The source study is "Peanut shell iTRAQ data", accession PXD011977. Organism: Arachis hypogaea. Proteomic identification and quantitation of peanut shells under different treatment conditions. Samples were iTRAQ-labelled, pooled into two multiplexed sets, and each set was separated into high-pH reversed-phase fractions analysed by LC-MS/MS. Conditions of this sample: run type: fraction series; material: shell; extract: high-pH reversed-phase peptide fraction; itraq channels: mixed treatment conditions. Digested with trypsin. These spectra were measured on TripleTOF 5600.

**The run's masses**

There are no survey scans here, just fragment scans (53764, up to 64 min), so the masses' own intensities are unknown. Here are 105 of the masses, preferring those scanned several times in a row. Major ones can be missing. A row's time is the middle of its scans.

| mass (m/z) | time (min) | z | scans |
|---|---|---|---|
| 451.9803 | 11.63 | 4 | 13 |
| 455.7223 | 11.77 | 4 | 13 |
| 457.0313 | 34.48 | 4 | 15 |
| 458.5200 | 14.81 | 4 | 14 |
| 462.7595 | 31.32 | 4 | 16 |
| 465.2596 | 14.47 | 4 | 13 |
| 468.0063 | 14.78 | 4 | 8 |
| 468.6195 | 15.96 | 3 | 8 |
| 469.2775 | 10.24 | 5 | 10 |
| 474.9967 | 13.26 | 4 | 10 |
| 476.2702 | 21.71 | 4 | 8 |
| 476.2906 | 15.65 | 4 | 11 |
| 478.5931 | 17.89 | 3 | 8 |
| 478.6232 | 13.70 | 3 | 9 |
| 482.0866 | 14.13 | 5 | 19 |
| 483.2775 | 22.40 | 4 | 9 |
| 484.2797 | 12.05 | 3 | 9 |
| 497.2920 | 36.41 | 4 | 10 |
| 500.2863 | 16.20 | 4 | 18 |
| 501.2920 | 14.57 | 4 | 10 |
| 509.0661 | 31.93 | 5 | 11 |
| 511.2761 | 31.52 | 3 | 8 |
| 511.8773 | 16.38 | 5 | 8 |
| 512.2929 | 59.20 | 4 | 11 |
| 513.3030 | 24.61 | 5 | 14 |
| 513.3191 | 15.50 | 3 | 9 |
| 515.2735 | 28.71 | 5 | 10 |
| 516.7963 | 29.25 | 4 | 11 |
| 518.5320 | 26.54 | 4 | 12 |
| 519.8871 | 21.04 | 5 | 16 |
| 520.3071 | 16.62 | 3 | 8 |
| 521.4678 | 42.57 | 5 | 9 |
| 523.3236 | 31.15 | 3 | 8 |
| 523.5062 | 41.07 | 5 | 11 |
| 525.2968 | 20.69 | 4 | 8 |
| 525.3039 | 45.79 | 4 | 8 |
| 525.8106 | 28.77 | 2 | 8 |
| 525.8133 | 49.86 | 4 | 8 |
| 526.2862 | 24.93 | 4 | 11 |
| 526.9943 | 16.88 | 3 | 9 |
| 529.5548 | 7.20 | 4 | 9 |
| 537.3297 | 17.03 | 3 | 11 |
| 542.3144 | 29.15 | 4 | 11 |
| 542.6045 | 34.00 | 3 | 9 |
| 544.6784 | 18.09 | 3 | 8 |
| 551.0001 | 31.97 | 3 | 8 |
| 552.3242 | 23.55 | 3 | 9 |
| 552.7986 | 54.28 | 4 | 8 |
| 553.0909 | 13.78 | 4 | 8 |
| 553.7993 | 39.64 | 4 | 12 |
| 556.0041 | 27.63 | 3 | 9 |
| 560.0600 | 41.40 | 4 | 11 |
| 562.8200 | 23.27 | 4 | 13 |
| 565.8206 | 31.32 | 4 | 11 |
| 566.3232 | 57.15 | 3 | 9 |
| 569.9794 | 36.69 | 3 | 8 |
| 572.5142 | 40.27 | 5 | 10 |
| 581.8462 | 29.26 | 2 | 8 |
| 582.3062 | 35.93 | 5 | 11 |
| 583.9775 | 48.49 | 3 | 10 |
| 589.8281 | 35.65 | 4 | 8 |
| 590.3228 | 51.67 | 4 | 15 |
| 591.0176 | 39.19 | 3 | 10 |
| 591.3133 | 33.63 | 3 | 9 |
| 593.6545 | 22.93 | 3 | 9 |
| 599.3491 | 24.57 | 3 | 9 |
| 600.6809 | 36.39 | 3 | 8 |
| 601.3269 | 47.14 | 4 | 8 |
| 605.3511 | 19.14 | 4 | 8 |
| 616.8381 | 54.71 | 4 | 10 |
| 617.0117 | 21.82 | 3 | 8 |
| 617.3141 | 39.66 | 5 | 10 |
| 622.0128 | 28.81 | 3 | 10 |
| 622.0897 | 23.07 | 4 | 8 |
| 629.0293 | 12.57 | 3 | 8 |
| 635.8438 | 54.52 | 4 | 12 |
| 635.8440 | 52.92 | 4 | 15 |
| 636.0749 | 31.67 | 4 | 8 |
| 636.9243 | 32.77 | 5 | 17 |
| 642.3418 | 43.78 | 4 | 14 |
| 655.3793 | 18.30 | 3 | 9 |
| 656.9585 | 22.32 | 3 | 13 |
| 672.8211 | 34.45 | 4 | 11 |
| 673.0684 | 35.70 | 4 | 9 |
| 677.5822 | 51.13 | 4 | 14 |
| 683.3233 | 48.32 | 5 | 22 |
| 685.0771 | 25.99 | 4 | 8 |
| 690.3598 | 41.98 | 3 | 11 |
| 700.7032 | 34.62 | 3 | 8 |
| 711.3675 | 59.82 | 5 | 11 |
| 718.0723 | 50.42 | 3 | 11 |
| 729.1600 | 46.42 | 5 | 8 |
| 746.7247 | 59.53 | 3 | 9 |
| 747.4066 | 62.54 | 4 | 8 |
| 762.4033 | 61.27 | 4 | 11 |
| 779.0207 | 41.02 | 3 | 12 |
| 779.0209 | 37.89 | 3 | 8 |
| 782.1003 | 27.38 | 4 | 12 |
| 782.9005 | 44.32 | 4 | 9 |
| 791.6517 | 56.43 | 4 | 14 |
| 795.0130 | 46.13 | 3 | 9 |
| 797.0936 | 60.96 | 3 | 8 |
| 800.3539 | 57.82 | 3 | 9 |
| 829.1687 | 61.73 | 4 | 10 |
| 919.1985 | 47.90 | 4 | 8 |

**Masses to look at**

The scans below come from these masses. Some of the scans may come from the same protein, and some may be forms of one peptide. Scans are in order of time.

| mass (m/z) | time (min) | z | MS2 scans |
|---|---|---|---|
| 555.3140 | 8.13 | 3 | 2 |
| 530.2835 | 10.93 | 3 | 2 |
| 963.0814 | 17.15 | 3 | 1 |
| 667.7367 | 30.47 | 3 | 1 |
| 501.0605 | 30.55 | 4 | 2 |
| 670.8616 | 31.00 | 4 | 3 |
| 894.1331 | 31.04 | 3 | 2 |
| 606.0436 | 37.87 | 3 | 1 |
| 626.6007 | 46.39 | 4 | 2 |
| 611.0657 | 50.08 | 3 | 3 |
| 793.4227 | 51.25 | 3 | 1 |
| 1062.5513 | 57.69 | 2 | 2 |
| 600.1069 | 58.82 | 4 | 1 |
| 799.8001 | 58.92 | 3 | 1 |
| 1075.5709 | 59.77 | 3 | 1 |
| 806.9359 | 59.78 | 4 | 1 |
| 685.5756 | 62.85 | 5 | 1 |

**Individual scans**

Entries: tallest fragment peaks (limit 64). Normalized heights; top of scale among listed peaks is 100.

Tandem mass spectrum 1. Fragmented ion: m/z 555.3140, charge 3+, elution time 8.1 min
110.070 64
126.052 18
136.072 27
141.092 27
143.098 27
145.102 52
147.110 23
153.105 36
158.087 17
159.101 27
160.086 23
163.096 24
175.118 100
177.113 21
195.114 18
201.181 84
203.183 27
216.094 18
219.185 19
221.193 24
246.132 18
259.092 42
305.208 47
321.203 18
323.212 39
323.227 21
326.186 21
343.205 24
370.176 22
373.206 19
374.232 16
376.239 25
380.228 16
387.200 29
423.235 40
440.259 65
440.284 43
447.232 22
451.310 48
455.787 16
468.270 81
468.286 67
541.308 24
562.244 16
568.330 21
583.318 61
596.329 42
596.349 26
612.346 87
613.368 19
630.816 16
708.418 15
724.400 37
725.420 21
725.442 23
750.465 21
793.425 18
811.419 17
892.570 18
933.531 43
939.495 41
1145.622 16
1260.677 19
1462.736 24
Peptide: [iTRAQ8plex]-YQQSQLATPPAR, probability 0.99
Labelled peaks: y1+ (175.118), y3+ (343.205), y4+ (440.259), y5+ (541.308), y6+ (612.346), y7+ (725.420), b1+ (468.270), b2+ (596.329), b3+ (724.400), b4+ (811.419), b5+ (939.495), y3-NH3+ (326.186), y4-NH3+ (423.235), y7-NH3+ (708.418), b4-H2O+ (793.425), a1+ (440.284), a2+ (568.330), imm(Y) (136.072)

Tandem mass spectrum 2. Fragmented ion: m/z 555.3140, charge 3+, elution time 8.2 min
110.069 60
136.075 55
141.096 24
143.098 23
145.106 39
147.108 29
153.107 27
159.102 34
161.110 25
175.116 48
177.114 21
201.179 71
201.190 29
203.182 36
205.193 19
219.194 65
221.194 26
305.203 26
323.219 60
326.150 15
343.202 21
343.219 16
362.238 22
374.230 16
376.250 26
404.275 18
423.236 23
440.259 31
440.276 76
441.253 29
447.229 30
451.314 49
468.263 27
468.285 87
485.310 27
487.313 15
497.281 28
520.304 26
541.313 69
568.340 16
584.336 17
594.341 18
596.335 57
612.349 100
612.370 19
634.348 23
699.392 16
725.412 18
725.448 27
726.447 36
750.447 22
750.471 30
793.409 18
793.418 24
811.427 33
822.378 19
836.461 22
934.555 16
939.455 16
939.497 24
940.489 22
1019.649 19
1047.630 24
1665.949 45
The same precursor as scan 1 and at about the same time. Recurring here: scan 1's b2+, b4+, b5+, y1+, y4+, y5+ and y6+.
Peptide: [iTRAQ8plex]-YQQSQLATPPAR, probability 0.99
Labelled peaks: y1+ (175.116), y4+ (440.259), y5+ (541.313), y6+ (612.349), b1+ (468.285), b2+ (596.335), b4+ (811.427), b5+ (939.497), y4-NH3+ (423.236), y6-H2O+ (594.341), y8-NH3+ (836.461), b4-H2O+ (793.418), a1+ (440.276), a2+ (568.340), imm(Y) (136.075)

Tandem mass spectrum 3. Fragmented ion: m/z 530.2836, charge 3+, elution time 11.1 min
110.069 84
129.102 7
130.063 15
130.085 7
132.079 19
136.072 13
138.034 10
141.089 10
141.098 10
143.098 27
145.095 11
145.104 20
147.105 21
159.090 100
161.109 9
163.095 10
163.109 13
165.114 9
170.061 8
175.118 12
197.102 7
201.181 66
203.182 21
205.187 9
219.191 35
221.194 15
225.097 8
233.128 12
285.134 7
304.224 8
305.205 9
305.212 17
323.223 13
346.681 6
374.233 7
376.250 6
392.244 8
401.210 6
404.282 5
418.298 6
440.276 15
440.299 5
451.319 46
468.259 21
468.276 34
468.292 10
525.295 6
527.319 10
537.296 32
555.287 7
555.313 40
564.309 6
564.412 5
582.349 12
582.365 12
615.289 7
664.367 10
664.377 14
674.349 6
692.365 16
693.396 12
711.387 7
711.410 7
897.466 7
Peptide: [iTRAQ8plex]-YSHWEMK[iTRAQ8plex], probability 0.99
Labelled peaks: y1+ (451.319), y2+ (582.365), y3+ (711.410), y4+ (897.466), b1+ (468.276), b2+ (555.313), b3+ (692.365), b3++ (346.681), y3-H2O+ (693.396), b2-H2O+ (537.296), b3-H2O+ (674.349), a1+ (440.276), a2+ (527.319), a3+ (664.377), internal-SH-CO (197.102), internal-SH (225.097), imm(H) (110.069), imm(W) (159.090), tag ion (305.212)

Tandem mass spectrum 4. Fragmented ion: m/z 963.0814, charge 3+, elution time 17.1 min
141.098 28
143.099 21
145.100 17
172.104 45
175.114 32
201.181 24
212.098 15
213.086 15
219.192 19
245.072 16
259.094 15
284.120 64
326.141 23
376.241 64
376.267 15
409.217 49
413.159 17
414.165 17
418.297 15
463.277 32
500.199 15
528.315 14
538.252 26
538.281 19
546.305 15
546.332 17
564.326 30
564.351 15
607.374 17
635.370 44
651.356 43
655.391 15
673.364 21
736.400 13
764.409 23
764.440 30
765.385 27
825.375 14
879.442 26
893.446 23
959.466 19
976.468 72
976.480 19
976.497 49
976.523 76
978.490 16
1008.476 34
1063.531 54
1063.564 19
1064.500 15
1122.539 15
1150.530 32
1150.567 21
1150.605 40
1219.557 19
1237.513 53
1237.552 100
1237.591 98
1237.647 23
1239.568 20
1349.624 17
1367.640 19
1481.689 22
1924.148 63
Peptide: [iTRAQ8plex]-ASTAEEDNDPADESSSPNNLESFR picked at isotope +1, probability 0.99
Labelled peaks: y3+ (409.217), y4+ (538.252), y5+ (651.356), y6+ (765.385), y7+ (879.442), y8+ (976.480), y9+ (1063.531), y10+ (1150.567), y11+ (1237.591), y15++ (825.375), b2+ (463.277), b3+ (564.326), b4+ (635.370), b5+ (764.409), b6+ (893.446), b7+ (1008.476), b8+ (1122.539), b9+ (1237.552), y8-NH3+ (959.466), b9-H2O+ (1219.557), a4+ (607.374), internal-PADES (500.199)

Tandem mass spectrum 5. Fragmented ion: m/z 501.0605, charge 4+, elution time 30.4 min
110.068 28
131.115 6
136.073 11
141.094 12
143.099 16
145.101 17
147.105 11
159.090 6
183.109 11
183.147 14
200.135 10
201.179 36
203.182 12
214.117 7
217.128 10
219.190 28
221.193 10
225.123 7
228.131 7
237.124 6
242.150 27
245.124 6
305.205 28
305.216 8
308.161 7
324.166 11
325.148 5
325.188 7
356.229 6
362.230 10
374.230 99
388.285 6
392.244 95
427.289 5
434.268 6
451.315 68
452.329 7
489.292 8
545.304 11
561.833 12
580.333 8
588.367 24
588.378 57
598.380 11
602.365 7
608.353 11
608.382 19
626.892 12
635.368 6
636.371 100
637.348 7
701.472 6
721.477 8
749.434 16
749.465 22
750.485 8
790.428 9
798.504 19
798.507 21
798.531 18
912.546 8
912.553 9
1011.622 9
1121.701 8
Peptide: [iTRAQ8plex]-SPFLLQVNPIHK[iTRAQ8plex], probability 0.99
Labelled peaks: y1+ (451.315), y2+ (588.378), y3+ (701.472), y4+ (798.507), y5+ (912.553), y6+ (1011.622), y8++ (626.892), b1+ (392.244), b2+ (489.292), b3+ (636.371), b4+ (749.465), y7-NH3++ (561.833), a3+ (608.382), internal-VN (214.117), internal-LQ (242.150), internal-NPI (325.188), imm(H) (110.068)

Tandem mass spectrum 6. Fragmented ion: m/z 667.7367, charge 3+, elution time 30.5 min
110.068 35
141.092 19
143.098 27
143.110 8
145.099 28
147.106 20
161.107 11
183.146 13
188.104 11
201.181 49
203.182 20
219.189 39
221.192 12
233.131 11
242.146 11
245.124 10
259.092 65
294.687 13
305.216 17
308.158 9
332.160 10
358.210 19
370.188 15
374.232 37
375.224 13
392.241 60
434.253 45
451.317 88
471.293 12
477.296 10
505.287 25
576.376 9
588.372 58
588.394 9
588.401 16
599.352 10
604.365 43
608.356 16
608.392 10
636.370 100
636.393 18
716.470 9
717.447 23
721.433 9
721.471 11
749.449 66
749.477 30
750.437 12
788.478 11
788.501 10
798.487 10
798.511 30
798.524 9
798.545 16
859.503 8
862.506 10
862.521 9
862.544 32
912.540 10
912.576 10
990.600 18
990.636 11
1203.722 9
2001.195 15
Same neutral mass as scan 5, at another charge and at about the same time. Recurring here: that scan's b1+, b3+, b4+, y1+, y2+, y4+ and y5+.
Peptide: [iTRAQ8plex]-SPFLLQVNPIHK[iTRAQ8plex], probability 0.99
Labelled peaks: y1+ (451.317), y2+ (588.372), y2++ (294.687), y4+ (798.511), y5+ (912.540), b1+ (392.241), b3+ (636.370), b4+ (749.449), b5+ (862.544), b6+ (990.600), b8+ (1203.722), b2-H2O+ (471.293), prec+ (2001.195), internal-PFL (358.210), internal-PFLLQ (599.352), imm(H) (110.068)

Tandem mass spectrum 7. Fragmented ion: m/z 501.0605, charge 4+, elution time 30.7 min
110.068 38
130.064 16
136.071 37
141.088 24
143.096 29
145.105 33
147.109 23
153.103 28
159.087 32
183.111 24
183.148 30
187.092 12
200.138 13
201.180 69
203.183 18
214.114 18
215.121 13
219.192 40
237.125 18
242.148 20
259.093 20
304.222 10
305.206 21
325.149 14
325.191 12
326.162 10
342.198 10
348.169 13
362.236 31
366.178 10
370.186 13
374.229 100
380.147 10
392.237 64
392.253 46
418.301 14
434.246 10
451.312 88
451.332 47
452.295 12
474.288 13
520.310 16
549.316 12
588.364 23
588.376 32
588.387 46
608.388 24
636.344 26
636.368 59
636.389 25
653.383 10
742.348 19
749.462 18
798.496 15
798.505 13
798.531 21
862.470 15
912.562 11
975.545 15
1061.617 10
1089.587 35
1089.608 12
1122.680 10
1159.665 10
The same precursor as scan 5 and at about the same time. Recurring here: scan 5's b1+, b3+, b4+, y1+, y2+, y4+ and y5+.
Peptide: [iTRAQ8plex]-SPFLLQVNPIHK[iTRAQ8plex], probability 0.99
Labelled peaks: y1+ (451.312), y2+ (588.376), y4+ (798.505), y5+ (912.562), b1+ (392.237), b3+ (636.368), b4+ (749.462), y7-NH3+ (1122.680)

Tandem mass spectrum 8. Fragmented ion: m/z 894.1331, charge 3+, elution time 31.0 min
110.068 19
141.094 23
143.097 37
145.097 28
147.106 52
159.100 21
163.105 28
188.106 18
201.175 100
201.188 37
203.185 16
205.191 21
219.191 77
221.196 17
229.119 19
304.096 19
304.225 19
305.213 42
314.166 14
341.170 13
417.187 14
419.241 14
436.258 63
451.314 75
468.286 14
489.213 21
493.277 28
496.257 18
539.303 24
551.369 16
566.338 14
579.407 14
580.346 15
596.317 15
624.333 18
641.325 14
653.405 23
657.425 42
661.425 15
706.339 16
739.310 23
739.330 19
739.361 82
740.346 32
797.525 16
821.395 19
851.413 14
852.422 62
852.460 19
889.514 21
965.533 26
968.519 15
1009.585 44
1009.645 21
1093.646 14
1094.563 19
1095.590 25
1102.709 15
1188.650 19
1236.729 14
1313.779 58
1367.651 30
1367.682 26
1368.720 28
Peptide: [iTRAQ8plex]-MGMDIIETGDPDAFK[iTRAQ8plex]K[iTRAQ8plex], probability 0.99
Labelled peaks: y1+ (451.314), y4++ (551.369), y6+ (1313.779), b1+ (436.258), b2+ (493.277), b4+ (739.330), b5+ (852.422), b7+ (1094.563), b10+ (1367.651), a3+ (596.317), internal-GMD (304.096), tag ion (305.213)

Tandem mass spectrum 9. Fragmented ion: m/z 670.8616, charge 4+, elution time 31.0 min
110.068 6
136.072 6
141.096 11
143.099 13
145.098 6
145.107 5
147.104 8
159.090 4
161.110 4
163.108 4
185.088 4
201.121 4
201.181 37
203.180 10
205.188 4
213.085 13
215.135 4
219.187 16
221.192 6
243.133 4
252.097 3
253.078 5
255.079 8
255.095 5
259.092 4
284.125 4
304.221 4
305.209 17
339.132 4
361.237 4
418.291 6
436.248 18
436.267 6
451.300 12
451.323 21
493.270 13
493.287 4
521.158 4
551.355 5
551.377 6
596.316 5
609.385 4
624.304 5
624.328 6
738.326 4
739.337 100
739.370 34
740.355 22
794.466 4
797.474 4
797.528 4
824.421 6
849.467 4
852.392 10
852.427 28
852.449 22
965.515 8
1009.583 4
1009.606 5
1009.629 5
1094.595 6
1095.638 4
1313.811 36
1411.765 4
The same neutral mass as scan 8, at another charge and at about the same time. Recurring here: that scan's b1+, b2+, b4+, b5+, y1+ and y4++.
Peptide: [iTRAQ8plex]-MGMDIIETGDPDAFK[iTRAQ8plex]K[iTRAQ8plex], probability 0.99
Labelled peaks: y1+ (451.323), y4++ (551.355), y6+ (1313.811), y14++ (1094.595), b1+ (436.248), b2+ (493.270), b3+ (624.304), b4+ (739.337), b5+ (852.427), b6+ (965.515), y10-H2O++ (849.467), a3+ (596.316), internal-PDA (284.125)

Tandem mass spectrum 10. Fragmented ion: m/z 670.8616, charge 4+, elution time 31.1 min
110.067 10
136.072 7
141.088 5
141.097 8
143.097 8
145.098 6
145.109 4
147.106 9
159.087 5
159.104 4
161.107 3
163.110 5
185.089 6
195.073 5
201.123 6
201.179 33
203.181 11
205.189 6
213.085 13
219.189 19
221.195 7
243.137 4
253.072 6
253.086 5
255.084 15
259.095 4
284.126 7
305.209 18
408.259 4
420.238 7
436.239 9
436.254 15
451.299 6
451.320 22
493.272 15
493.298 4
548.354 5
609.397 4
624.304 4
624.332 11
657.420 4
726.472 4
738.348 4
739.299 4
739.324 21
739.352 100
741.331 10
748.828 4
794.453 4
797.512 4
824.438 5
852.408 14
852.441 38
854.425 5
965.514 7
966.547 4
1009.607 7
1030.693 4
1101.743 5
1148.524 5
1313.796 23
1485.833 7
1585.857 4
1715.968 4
Same precursor as scan 9 and at about the same time. Shared peaks include that scan's b1+, b2+, b3+, b4+, b5+, b6+, y1+ and y6+.
Peptide: [iTRAQ8plex]-MGMDIIETGDPDAFK[iTRAQ8plex]K[iTRAQ8plex], probability 0.99
Labelled peaks: y1+ (451.320), y3+ (1030.693), y4+ (1101.743), y6+ (1313.796), y8+ (1485.833), y10+ (1715.968), b1+ (436.254), b2+ (493.272), b3+ (624.304), b4+ (739.352), b5+ (852.441), b6+ (965.514), a1+ (408.259), a5+ (824.438), internal-PDA (284.126)

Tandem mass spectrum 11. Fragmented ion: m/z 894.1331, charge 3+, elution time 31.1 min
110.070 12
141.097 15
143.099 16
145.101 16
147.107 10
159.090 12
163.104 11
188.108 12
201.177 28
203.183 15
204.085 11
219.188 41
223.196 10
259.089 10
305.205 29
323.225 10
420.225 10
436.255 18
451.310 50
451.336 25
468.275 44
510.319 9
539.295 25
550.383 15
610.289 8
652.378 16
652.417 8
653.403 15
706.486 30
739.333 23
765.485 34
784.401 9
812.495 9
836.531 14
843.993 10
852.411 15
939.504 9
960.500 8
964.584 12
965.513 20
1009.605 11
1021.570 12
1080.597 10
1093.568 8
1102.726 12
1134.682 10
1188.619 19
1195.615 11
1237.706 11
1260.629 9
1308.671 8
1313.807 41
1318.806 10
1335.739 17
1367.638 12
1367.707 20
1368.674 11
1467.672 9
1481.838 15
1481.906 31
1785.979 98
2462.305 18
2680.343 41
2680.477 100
The same precursor as scan 8 and at about the same time. Shared peaks include that scan's b1+, b4+, b5+, b10+, y1+ and y6+.
Peptide: [iTRAQ8plex]-MGMDIIETGDPDAFK[iTRAQ8plex]K[iTRAQ8plex], probability 0.90
Labelled peaks: y1+ (451.310), y6+ (1313.807), b1+ (436.255), b4+ (739.333), b5+ (852.411), b6+ (965.513), b8+ (1195.615), b10+ (1367.638)

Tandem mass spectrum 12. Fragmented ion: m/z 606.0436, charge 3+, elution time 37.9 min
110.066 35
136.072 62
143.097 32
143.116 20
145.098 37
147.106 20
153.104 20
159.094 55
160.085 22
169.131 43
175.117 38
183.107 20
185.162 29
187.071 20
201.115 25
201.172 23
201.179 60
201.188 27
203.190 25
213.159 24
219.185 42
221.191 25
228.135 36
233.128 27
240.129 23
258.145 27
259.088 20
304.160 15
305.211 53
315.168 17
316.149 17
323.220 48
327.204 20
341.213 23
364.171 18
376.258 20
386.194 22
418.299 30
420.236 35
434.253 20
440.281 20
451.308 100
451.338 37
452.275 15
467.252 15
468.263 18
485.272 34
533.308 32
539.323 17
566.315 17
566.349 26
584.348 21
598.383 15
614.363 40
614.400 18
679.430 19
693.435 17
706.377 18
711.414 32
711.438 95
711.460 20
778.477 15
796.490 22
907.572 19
Peptide: VASVQVIVIPVPYK[iTRAQ8plex], probability 0.60
Labelled peaks: y3+ (711.438), y5+ (907.572), b3+ (258.145), b5+ (485.272), b6+ (584.348), b8+ (796.490), b2-H2O+ (153.104), b8-H2O+ (778.477), a2+ (143.116)

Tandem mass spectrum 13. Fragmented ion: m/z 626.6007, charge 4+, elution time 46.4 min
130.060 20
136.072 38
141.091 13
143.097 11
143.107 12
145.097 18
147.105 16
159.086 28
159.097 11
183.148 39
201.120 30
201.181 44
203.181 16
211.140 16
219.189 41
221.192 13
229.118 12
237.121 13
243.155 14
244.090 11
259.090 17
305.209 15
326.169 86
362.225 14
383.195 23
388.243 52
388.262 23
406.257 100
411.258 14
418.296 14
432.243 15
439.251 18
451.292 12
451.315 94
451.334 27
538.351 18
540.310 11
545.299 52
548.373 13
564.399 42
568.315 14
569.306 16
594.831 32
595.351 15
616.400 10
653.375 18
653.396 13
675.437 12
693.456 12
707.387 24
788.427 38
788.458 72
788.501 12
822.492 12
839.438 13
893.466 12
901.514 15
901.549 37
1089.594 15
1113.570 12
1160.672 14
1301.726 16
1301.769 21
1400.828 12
Peptide: [iTRAQ8plex]-TPIGDLPIDLEVNEELK[iTRAQ8plex], probability 0.99
Labelled peaks: y1+ (451.315), y2+ (564.399), y3+ (693.456), y4+ (822.492), b1+ (406.257), b3+ (616.400), b5+ (788.458), b6+ (901.514), y3-H2O+ (675.437), internal-DLP (326.169), internal-PIGD (383.195)

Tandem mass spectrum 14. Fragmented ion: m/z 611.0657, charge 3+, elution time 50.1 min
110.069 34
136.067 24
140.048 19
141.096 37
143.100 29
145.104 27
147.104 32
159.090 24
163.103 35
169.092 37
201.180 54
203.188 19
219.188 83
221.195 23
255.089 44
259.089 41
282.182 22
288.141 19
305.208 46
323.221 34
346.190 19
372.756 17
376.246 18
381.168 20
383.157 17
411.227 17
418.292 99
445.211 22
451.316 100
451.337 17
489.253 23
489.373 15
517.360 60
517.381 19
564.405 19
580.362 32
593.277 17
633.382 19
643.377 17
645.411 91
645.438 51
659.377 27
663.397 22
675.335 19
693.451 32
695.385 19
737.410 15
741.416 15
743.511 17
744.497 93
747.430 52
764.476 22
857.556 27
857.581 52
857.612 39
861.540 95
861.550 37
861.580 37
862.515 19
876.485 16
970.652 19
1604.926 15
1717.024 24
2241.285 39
Peptide: [iTRAQ8plex]-LVQVIIPALEK[iTRAQ8plex], probability 0.99
Labelled peaks: y1+ (451.316), y2+ (580.362), y3+ (693.451), y4+ (764.476), y5+ (861.540), b1+ (418.292), b2+ (517.360), b3+ (645.411), b4+ (744.497), b5+ (857.581), b6+ (970.652), a2+ (489.373), internal-IPA (282.182)

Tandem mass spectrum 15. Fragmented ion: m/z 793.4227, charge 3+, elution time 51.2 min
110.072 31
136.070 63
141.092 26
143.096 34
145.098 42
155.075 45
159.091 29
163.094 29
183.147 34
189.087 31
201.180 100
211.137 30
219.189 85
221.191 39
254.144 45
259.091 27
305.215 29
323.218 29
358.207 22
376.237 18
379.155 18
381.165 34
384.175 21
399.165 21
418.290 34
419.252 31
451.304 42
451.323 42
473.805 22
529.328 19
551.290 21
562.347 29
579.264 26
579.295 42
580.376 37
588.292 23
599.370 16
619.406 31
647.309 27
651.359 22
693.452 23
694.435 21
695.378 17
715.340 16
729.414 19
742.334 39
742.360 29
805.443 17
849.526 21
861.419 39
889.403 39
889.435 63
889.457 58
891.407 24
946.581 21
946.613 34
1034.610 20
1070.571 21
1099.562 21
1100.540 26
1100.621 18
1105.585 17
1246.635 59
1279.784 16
Peptide: [iTRAQ8plex]-NC[Carbamidomethyl]YFPLFVSPGVLEK[iTRAQ8plex], probability 0.99
Labelled peaks: y1+ (451.323), y2+ (580.376), y3+ (693.452), y5+ (849.526), y6+ (946.581), y6++ (473.805), y9+ (1279.784), b1+ (419.252), b2+ (579.295), b3+ (742.360), b4+ (889.403), b6+ (1099.562), b7+ (1246.635), y2-H2O+ (562.347), a2+ (551.290), tag ion (305.215)

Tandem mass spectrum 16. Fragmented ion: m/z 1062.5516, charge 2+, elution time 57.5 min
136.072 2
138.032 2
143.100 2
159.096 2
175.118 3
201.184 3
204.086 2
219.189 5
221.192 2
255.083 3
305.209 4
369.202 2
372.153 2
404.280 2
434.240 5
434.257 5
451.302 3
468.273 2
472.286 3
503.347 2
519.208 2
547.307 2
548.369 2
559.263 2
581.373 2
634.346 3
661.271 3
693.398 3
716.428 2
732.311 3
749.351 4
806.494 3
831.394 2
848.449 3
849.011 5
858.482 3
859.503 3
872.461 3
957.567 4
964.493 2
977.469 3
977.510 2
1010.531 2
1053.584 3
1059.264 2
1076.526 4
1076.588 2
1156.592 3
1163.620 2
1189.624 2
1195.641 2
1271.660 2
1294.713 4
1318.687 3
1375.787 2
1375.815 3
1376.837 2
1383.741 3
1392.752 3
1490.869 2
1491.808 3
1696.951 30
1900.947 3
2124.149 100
Peptide: [iTRAQ8plex]-EEADVEVLEILELYR, probability 0.90
Labelled peaks: y1+ (175.118), y5+ (693.398), y11+ (1375.787), b1+ (434.257), b3+ (634.346), b4+ (749.351), b6+ (977.469), b7+ (1076.526), b8+ (1189.624), b9+ (1318.687), y3-NH3+ (434.240), prec-H2O++ (1053.584), prec+ (2124.149)

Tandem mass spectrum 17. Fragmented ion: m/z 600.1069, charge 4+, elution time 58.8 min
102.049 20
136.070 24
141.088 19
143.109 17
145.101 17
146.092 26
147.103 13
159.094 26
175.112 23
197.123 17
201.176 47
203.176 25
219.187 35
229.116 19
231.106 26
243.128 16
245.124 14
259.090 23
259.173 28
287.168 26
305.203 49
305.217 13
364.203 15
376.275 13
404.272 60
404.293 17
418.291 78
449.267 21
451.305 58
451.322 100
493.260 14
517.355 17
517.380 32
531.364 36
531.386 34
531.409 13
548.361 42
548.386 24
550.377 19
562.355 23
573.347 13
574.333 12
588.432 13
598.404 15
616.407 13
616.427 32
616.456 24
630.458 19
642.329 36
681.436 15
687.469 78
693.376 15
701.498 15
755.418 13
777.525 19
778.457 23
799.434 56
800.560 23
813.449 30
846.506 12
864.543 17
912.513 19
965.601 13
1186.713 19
Peptide: [iTRAQ8plex]-VLVALEEAGVFTSGGLVK[iTRAQ8plex], probability 0.99
Labelled peaks: y1+ (451.322), y2+ (550.377), y5+ (777.525), y6+ (864.543), y7+ (965.601), y13++ (799.434), b3+ (616.427), b4+ (687.469), b5+ (800.560), b9+ (1186.713), a3+ (588.432)

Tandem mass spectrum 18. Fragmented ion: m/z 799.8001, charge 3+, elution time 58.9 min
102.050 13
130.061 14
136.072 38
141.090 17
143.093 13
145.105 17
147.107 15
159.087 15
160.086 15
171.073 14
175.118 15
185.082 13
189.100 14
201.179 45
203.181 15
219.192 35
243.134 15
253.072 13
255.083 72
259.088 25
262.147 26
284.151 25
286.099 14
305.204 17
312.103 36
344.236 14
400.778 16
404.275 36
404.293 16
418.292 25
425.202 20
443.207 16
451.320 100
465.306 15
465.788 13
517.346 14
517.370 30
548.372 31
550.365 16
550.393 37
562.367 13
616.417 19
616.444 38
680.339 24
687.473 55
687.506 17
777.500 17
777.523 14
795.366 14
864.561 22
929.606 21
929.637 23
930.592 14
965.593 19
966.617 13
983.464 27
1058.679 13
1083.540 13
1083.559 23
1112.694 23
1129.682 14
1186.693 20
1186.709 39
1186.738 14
Same neutral mass as scan 17, at another charge and at about the same time. The peaks in common include that scan's b4+, b9+, y1+, y5+, y6+ and y7+.
Peptide: [iTRAQ8plex]-VLVALEEAGVFTSGGLVK[iTRAQ8plex], probability 0.99
Labelled peaks: y1+ (451.320), y2+ (550.393), y5+ (777.523), y6+ (864.561), y7+ (965.593), b1+ (404.275), b2+ (517.370), b3+ (616.444), b4+ (687.473), b6+ (929.606), b8+ (1129.682), b9+ (1186.693)

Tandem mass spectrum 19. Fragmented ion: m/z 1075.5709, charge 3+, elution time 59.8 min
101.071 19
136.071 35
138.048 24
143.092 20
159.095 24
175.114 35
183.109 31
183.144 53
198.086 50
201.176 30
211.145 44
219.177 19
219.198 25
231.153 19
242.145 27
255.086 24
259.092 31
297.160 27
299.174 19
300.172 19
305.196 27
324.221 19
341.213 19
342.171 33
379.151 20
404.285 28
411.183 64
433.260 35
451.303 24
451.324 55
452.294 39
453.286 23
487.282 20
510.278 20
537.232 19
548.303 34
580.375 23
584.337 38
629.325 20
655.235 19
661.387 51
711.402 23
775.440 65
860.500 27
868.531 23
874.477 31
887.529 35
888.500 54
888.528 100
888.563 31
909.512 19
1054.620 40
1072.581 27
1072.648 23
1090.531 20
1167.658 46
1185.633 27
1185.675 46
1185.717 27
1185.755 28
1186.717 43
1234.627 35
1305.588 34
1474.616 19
Peptide: [iTRAQ8plex]-QDLNLPSLPIIQVAIASGSEYMEK[iTRAQ8plex], probability 0.90
Labelled peaks: y1+ (451.324), y3+ (711.402), y4+ (874.477), y6+ (1090.531), b2+ (548.303), b3+ (661.387), b4+ (775.440), b5+ (888.500), b7+ (1072.581), b8+ (1185.675), b8-H2O+ (1167.658), internal-QVA (299.174), imm(Q) (101.071)

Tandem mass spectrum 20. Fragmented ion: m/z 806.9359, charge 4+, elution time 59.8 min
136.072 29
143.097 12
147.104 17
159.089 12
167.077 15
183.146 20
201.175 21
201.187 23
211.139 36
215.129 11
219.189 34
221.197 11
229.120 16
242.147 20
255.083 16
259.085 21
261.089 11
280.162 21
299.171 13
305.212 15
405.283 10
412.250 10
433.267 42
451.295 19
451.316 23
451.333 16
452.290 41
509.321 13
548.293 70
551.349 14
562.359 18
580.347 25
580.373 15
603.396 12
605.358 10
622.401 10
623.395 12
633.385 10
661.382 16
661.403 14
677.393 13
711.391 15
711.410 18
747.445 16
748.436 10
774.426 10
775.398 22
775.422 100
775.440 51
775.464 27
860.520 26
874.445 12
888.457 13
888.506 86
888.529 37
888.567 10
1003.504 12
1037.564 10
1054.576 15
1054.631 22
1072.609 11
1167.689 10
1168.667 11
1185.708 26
The same neutral mass as scan 19, at another charge and at about the same time. Recurring here: that scan's b2+, b3+, b4+, b5+, y1+ and y3+.
Peptide: [iTRAQ8plex]-QDLNLPSLPIIQVAIASGSEYMEK[iTRAQ8plex], probability 0.90
Labelled peaks: y1+ (451.316), y3+ (711.410), y5+ (1003.504), b1+ (433.267), b2+ (548.293), b3+ (661.382), b4+ (775.422), b5+ (888.506), b7+ (1072.609), y2-H2O+ (562.359), b7-H2O+ (1054.576), b8-H2O+ (1167.689), b8-NH3+ (1168.667), a1+ (405.283), a3+ (633.385), internal-QVA (299.171), internal-PIIQV (551.349), tag ion (305.212)

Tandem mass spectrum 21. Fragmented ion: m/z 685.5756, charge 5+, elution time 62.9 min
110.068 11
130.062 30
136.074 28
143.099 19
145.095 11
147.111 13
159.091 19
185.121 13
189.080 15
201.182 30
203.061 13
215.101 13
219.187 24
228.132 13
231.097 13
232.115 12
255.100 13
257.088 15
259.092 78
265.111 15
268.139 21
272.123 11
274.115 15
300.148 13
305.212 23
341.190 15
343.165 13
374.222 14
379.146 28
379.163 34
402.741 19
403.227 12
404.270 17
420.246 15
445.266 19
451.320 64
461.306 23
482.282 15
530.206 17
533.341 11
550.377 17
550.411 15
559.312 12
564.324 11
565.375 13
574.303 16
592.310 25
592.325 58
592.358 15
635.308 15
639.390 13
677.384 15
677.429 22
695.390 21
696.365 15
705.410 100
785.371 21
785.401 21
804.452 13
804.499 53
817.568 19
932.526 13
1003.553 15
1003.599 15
Peptide: [iTRAQ8plex]-GTELVQAIADSLFTLPSTEDVDGPLVK[iTRAQ8plex], probability 0.60
Labelled peaks: y1+ (451.320), y2+ (550.377), b3+ (592.325), b4+ (705.410), b6+ (932.526), b7+ (1003.553), b2-H2O+ (445.266), b3-H2O+ (574.303), a3+ (564.324), internal-VDG (272.123), internal-PSTED (530.206), tag ion (305.212)

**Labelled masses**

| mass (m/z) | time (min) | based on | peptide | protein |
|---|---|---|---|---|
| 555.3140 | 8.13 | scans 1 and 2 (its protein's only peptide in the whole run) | [iTRAQ8plex]-YQQSQLATPPAR | non-specific serine/threonine protein kinase (A0A445EP82) (rests on one peptide) |
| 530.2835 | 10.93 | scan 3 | [iTRAQ8plex]-YSHWEMK[iTRAQ8plex] | proline--tRNA ligase (A0A445CMW9) |
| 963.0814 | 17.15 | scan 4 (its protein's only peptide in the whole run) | [iTRAQ8plex]-ASTAEEDNDPADESSSPNNLESFR picked at isotope +1 | SEC7 domain-containing protein (A0A444ZLF4) (rests on one peptide) |
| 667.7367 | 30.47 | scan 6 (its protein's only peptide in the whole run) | [iTRAQ8plex]-SPFLLQVNPIHK[iTRAQ8plex] | Glutathione S-transferase (A0A444Y2L1) (rests on one peptide) |
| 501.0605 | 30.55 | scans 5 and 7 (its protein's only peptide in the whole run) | [iTRAQ8plex]-SPFLLQVNPIHK[iTRAQ8plex] | Glutathione S-transferase (A0A444Y2L1) (rests on one peptide) |
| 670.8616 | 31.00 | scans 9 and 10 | [iTRAQ8plex]-MGMDIIETGDPDAFK[iTRAQ8plex]K[iTRAQ8plex] | Protein MEMO1 (A0A444XX95) |
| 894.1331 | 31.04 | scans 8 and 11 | [iTRAQ8plex]-MGMDIIETGDPDAFK[iTRAQ8plex]K[iTRAQ8plex] | Protein MEMO1 (A0A444XX95) |
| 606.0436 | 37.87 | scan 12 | VASVQVIVIPVPYK[iTRAQ8plex] (uncertain) | proline--tRNA ligase (A0A445CMW9), if the peptide is right |
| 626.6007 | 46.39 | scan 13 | [iTRAQ8plex]-TPIGDLPIDLEVNEELK[iTRAQ8plex] | Protein MEMO1 (A0A444XX95) |
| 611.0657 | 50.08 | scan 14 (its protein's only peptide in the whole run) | [iTRAQ8plex]-LVQVIIPALEK[iTRAQ8plex] | SEC7 domain-containing protein (A0A444ZLF4) (rests on one peptide) |
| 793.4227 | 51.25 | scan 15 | [iTRAQ8plex]-NC[Carbamidomethyl]YFPLFVSPGVLEK[iTRAQ8plex] | proline--tRNA ligase (A0A445CMW9) |
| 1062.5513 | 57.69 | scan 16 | [iTRAQ8plex]-EEADVEVLEILELYR | proline--tRNA ligase (A0A445CMW9) |
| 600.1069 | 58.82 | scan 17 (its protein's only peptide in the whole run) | [iTRAQ8plex]-VLVALEEAGVFTSGGLVK[iTRAQ8plex] | Peroxisome biogenesis protein 22 (A0A445BWW0) (rests on one peptide) |
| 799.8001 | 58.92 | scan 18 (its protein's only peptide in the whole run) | [iTRAQ8plex]-VLVALEEAGVFTSGGLVK[iTRAQ8plex] | Peroxisome biogenesis protein 22 (A0A445BWW0) (rests on one peptide) |
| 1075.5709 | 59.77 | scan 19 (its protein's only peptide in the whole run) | [iTRAQ8plex]-QDLNLPSLPIIQVAIASGSEYMEK[iTRAQ8plex] | Putative carbohydrate esterase (A0A444XVD5) (rests on one peptide) |
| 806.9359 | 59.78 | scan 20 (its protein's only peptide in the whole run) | [iTRAQ8plex]-QDLNLPSLPIIQVAIASGSEYMEK[iTRAQ8plex] | Putative carbohydrate esterase (A0A444XVD5) (rests on one peptide) |
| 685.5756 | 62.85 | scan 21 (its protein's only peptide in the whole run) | [iTRAQ8plex]-GTELVQAIADSLFTLPSTEDVDGPLVK[iTRAQ8plex] (uncertain) | Ribosome biogenesis regulatory protein (A0A445CGJ7), if the peptide is right (rests on one peptide) |

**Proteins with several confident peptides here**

- Scans 3, 15 and 16: 3 peptides of proline--tRNA ligase (Ahy_A06g027203, A0A445CMW9). These scans cover residues 88-102, 193-207 and 362-368 of its 510 residues. Scan 12 may belong here too.
- Scans 4 and 14: 2 peptides of SEC7 domain-containing protein (Ahy_B04g071711, A0A444ZLF4). These scans cover residues 10-20 and 1546-1569 of its 1793 residues.
- Scans 8, 9, 10, 11 and 13: 2 peptides of Protein MEMO1 (Ahy_A08g040935, A0A444XX95). These scans cover residues 96-112 and 215-230 of its 296 residues.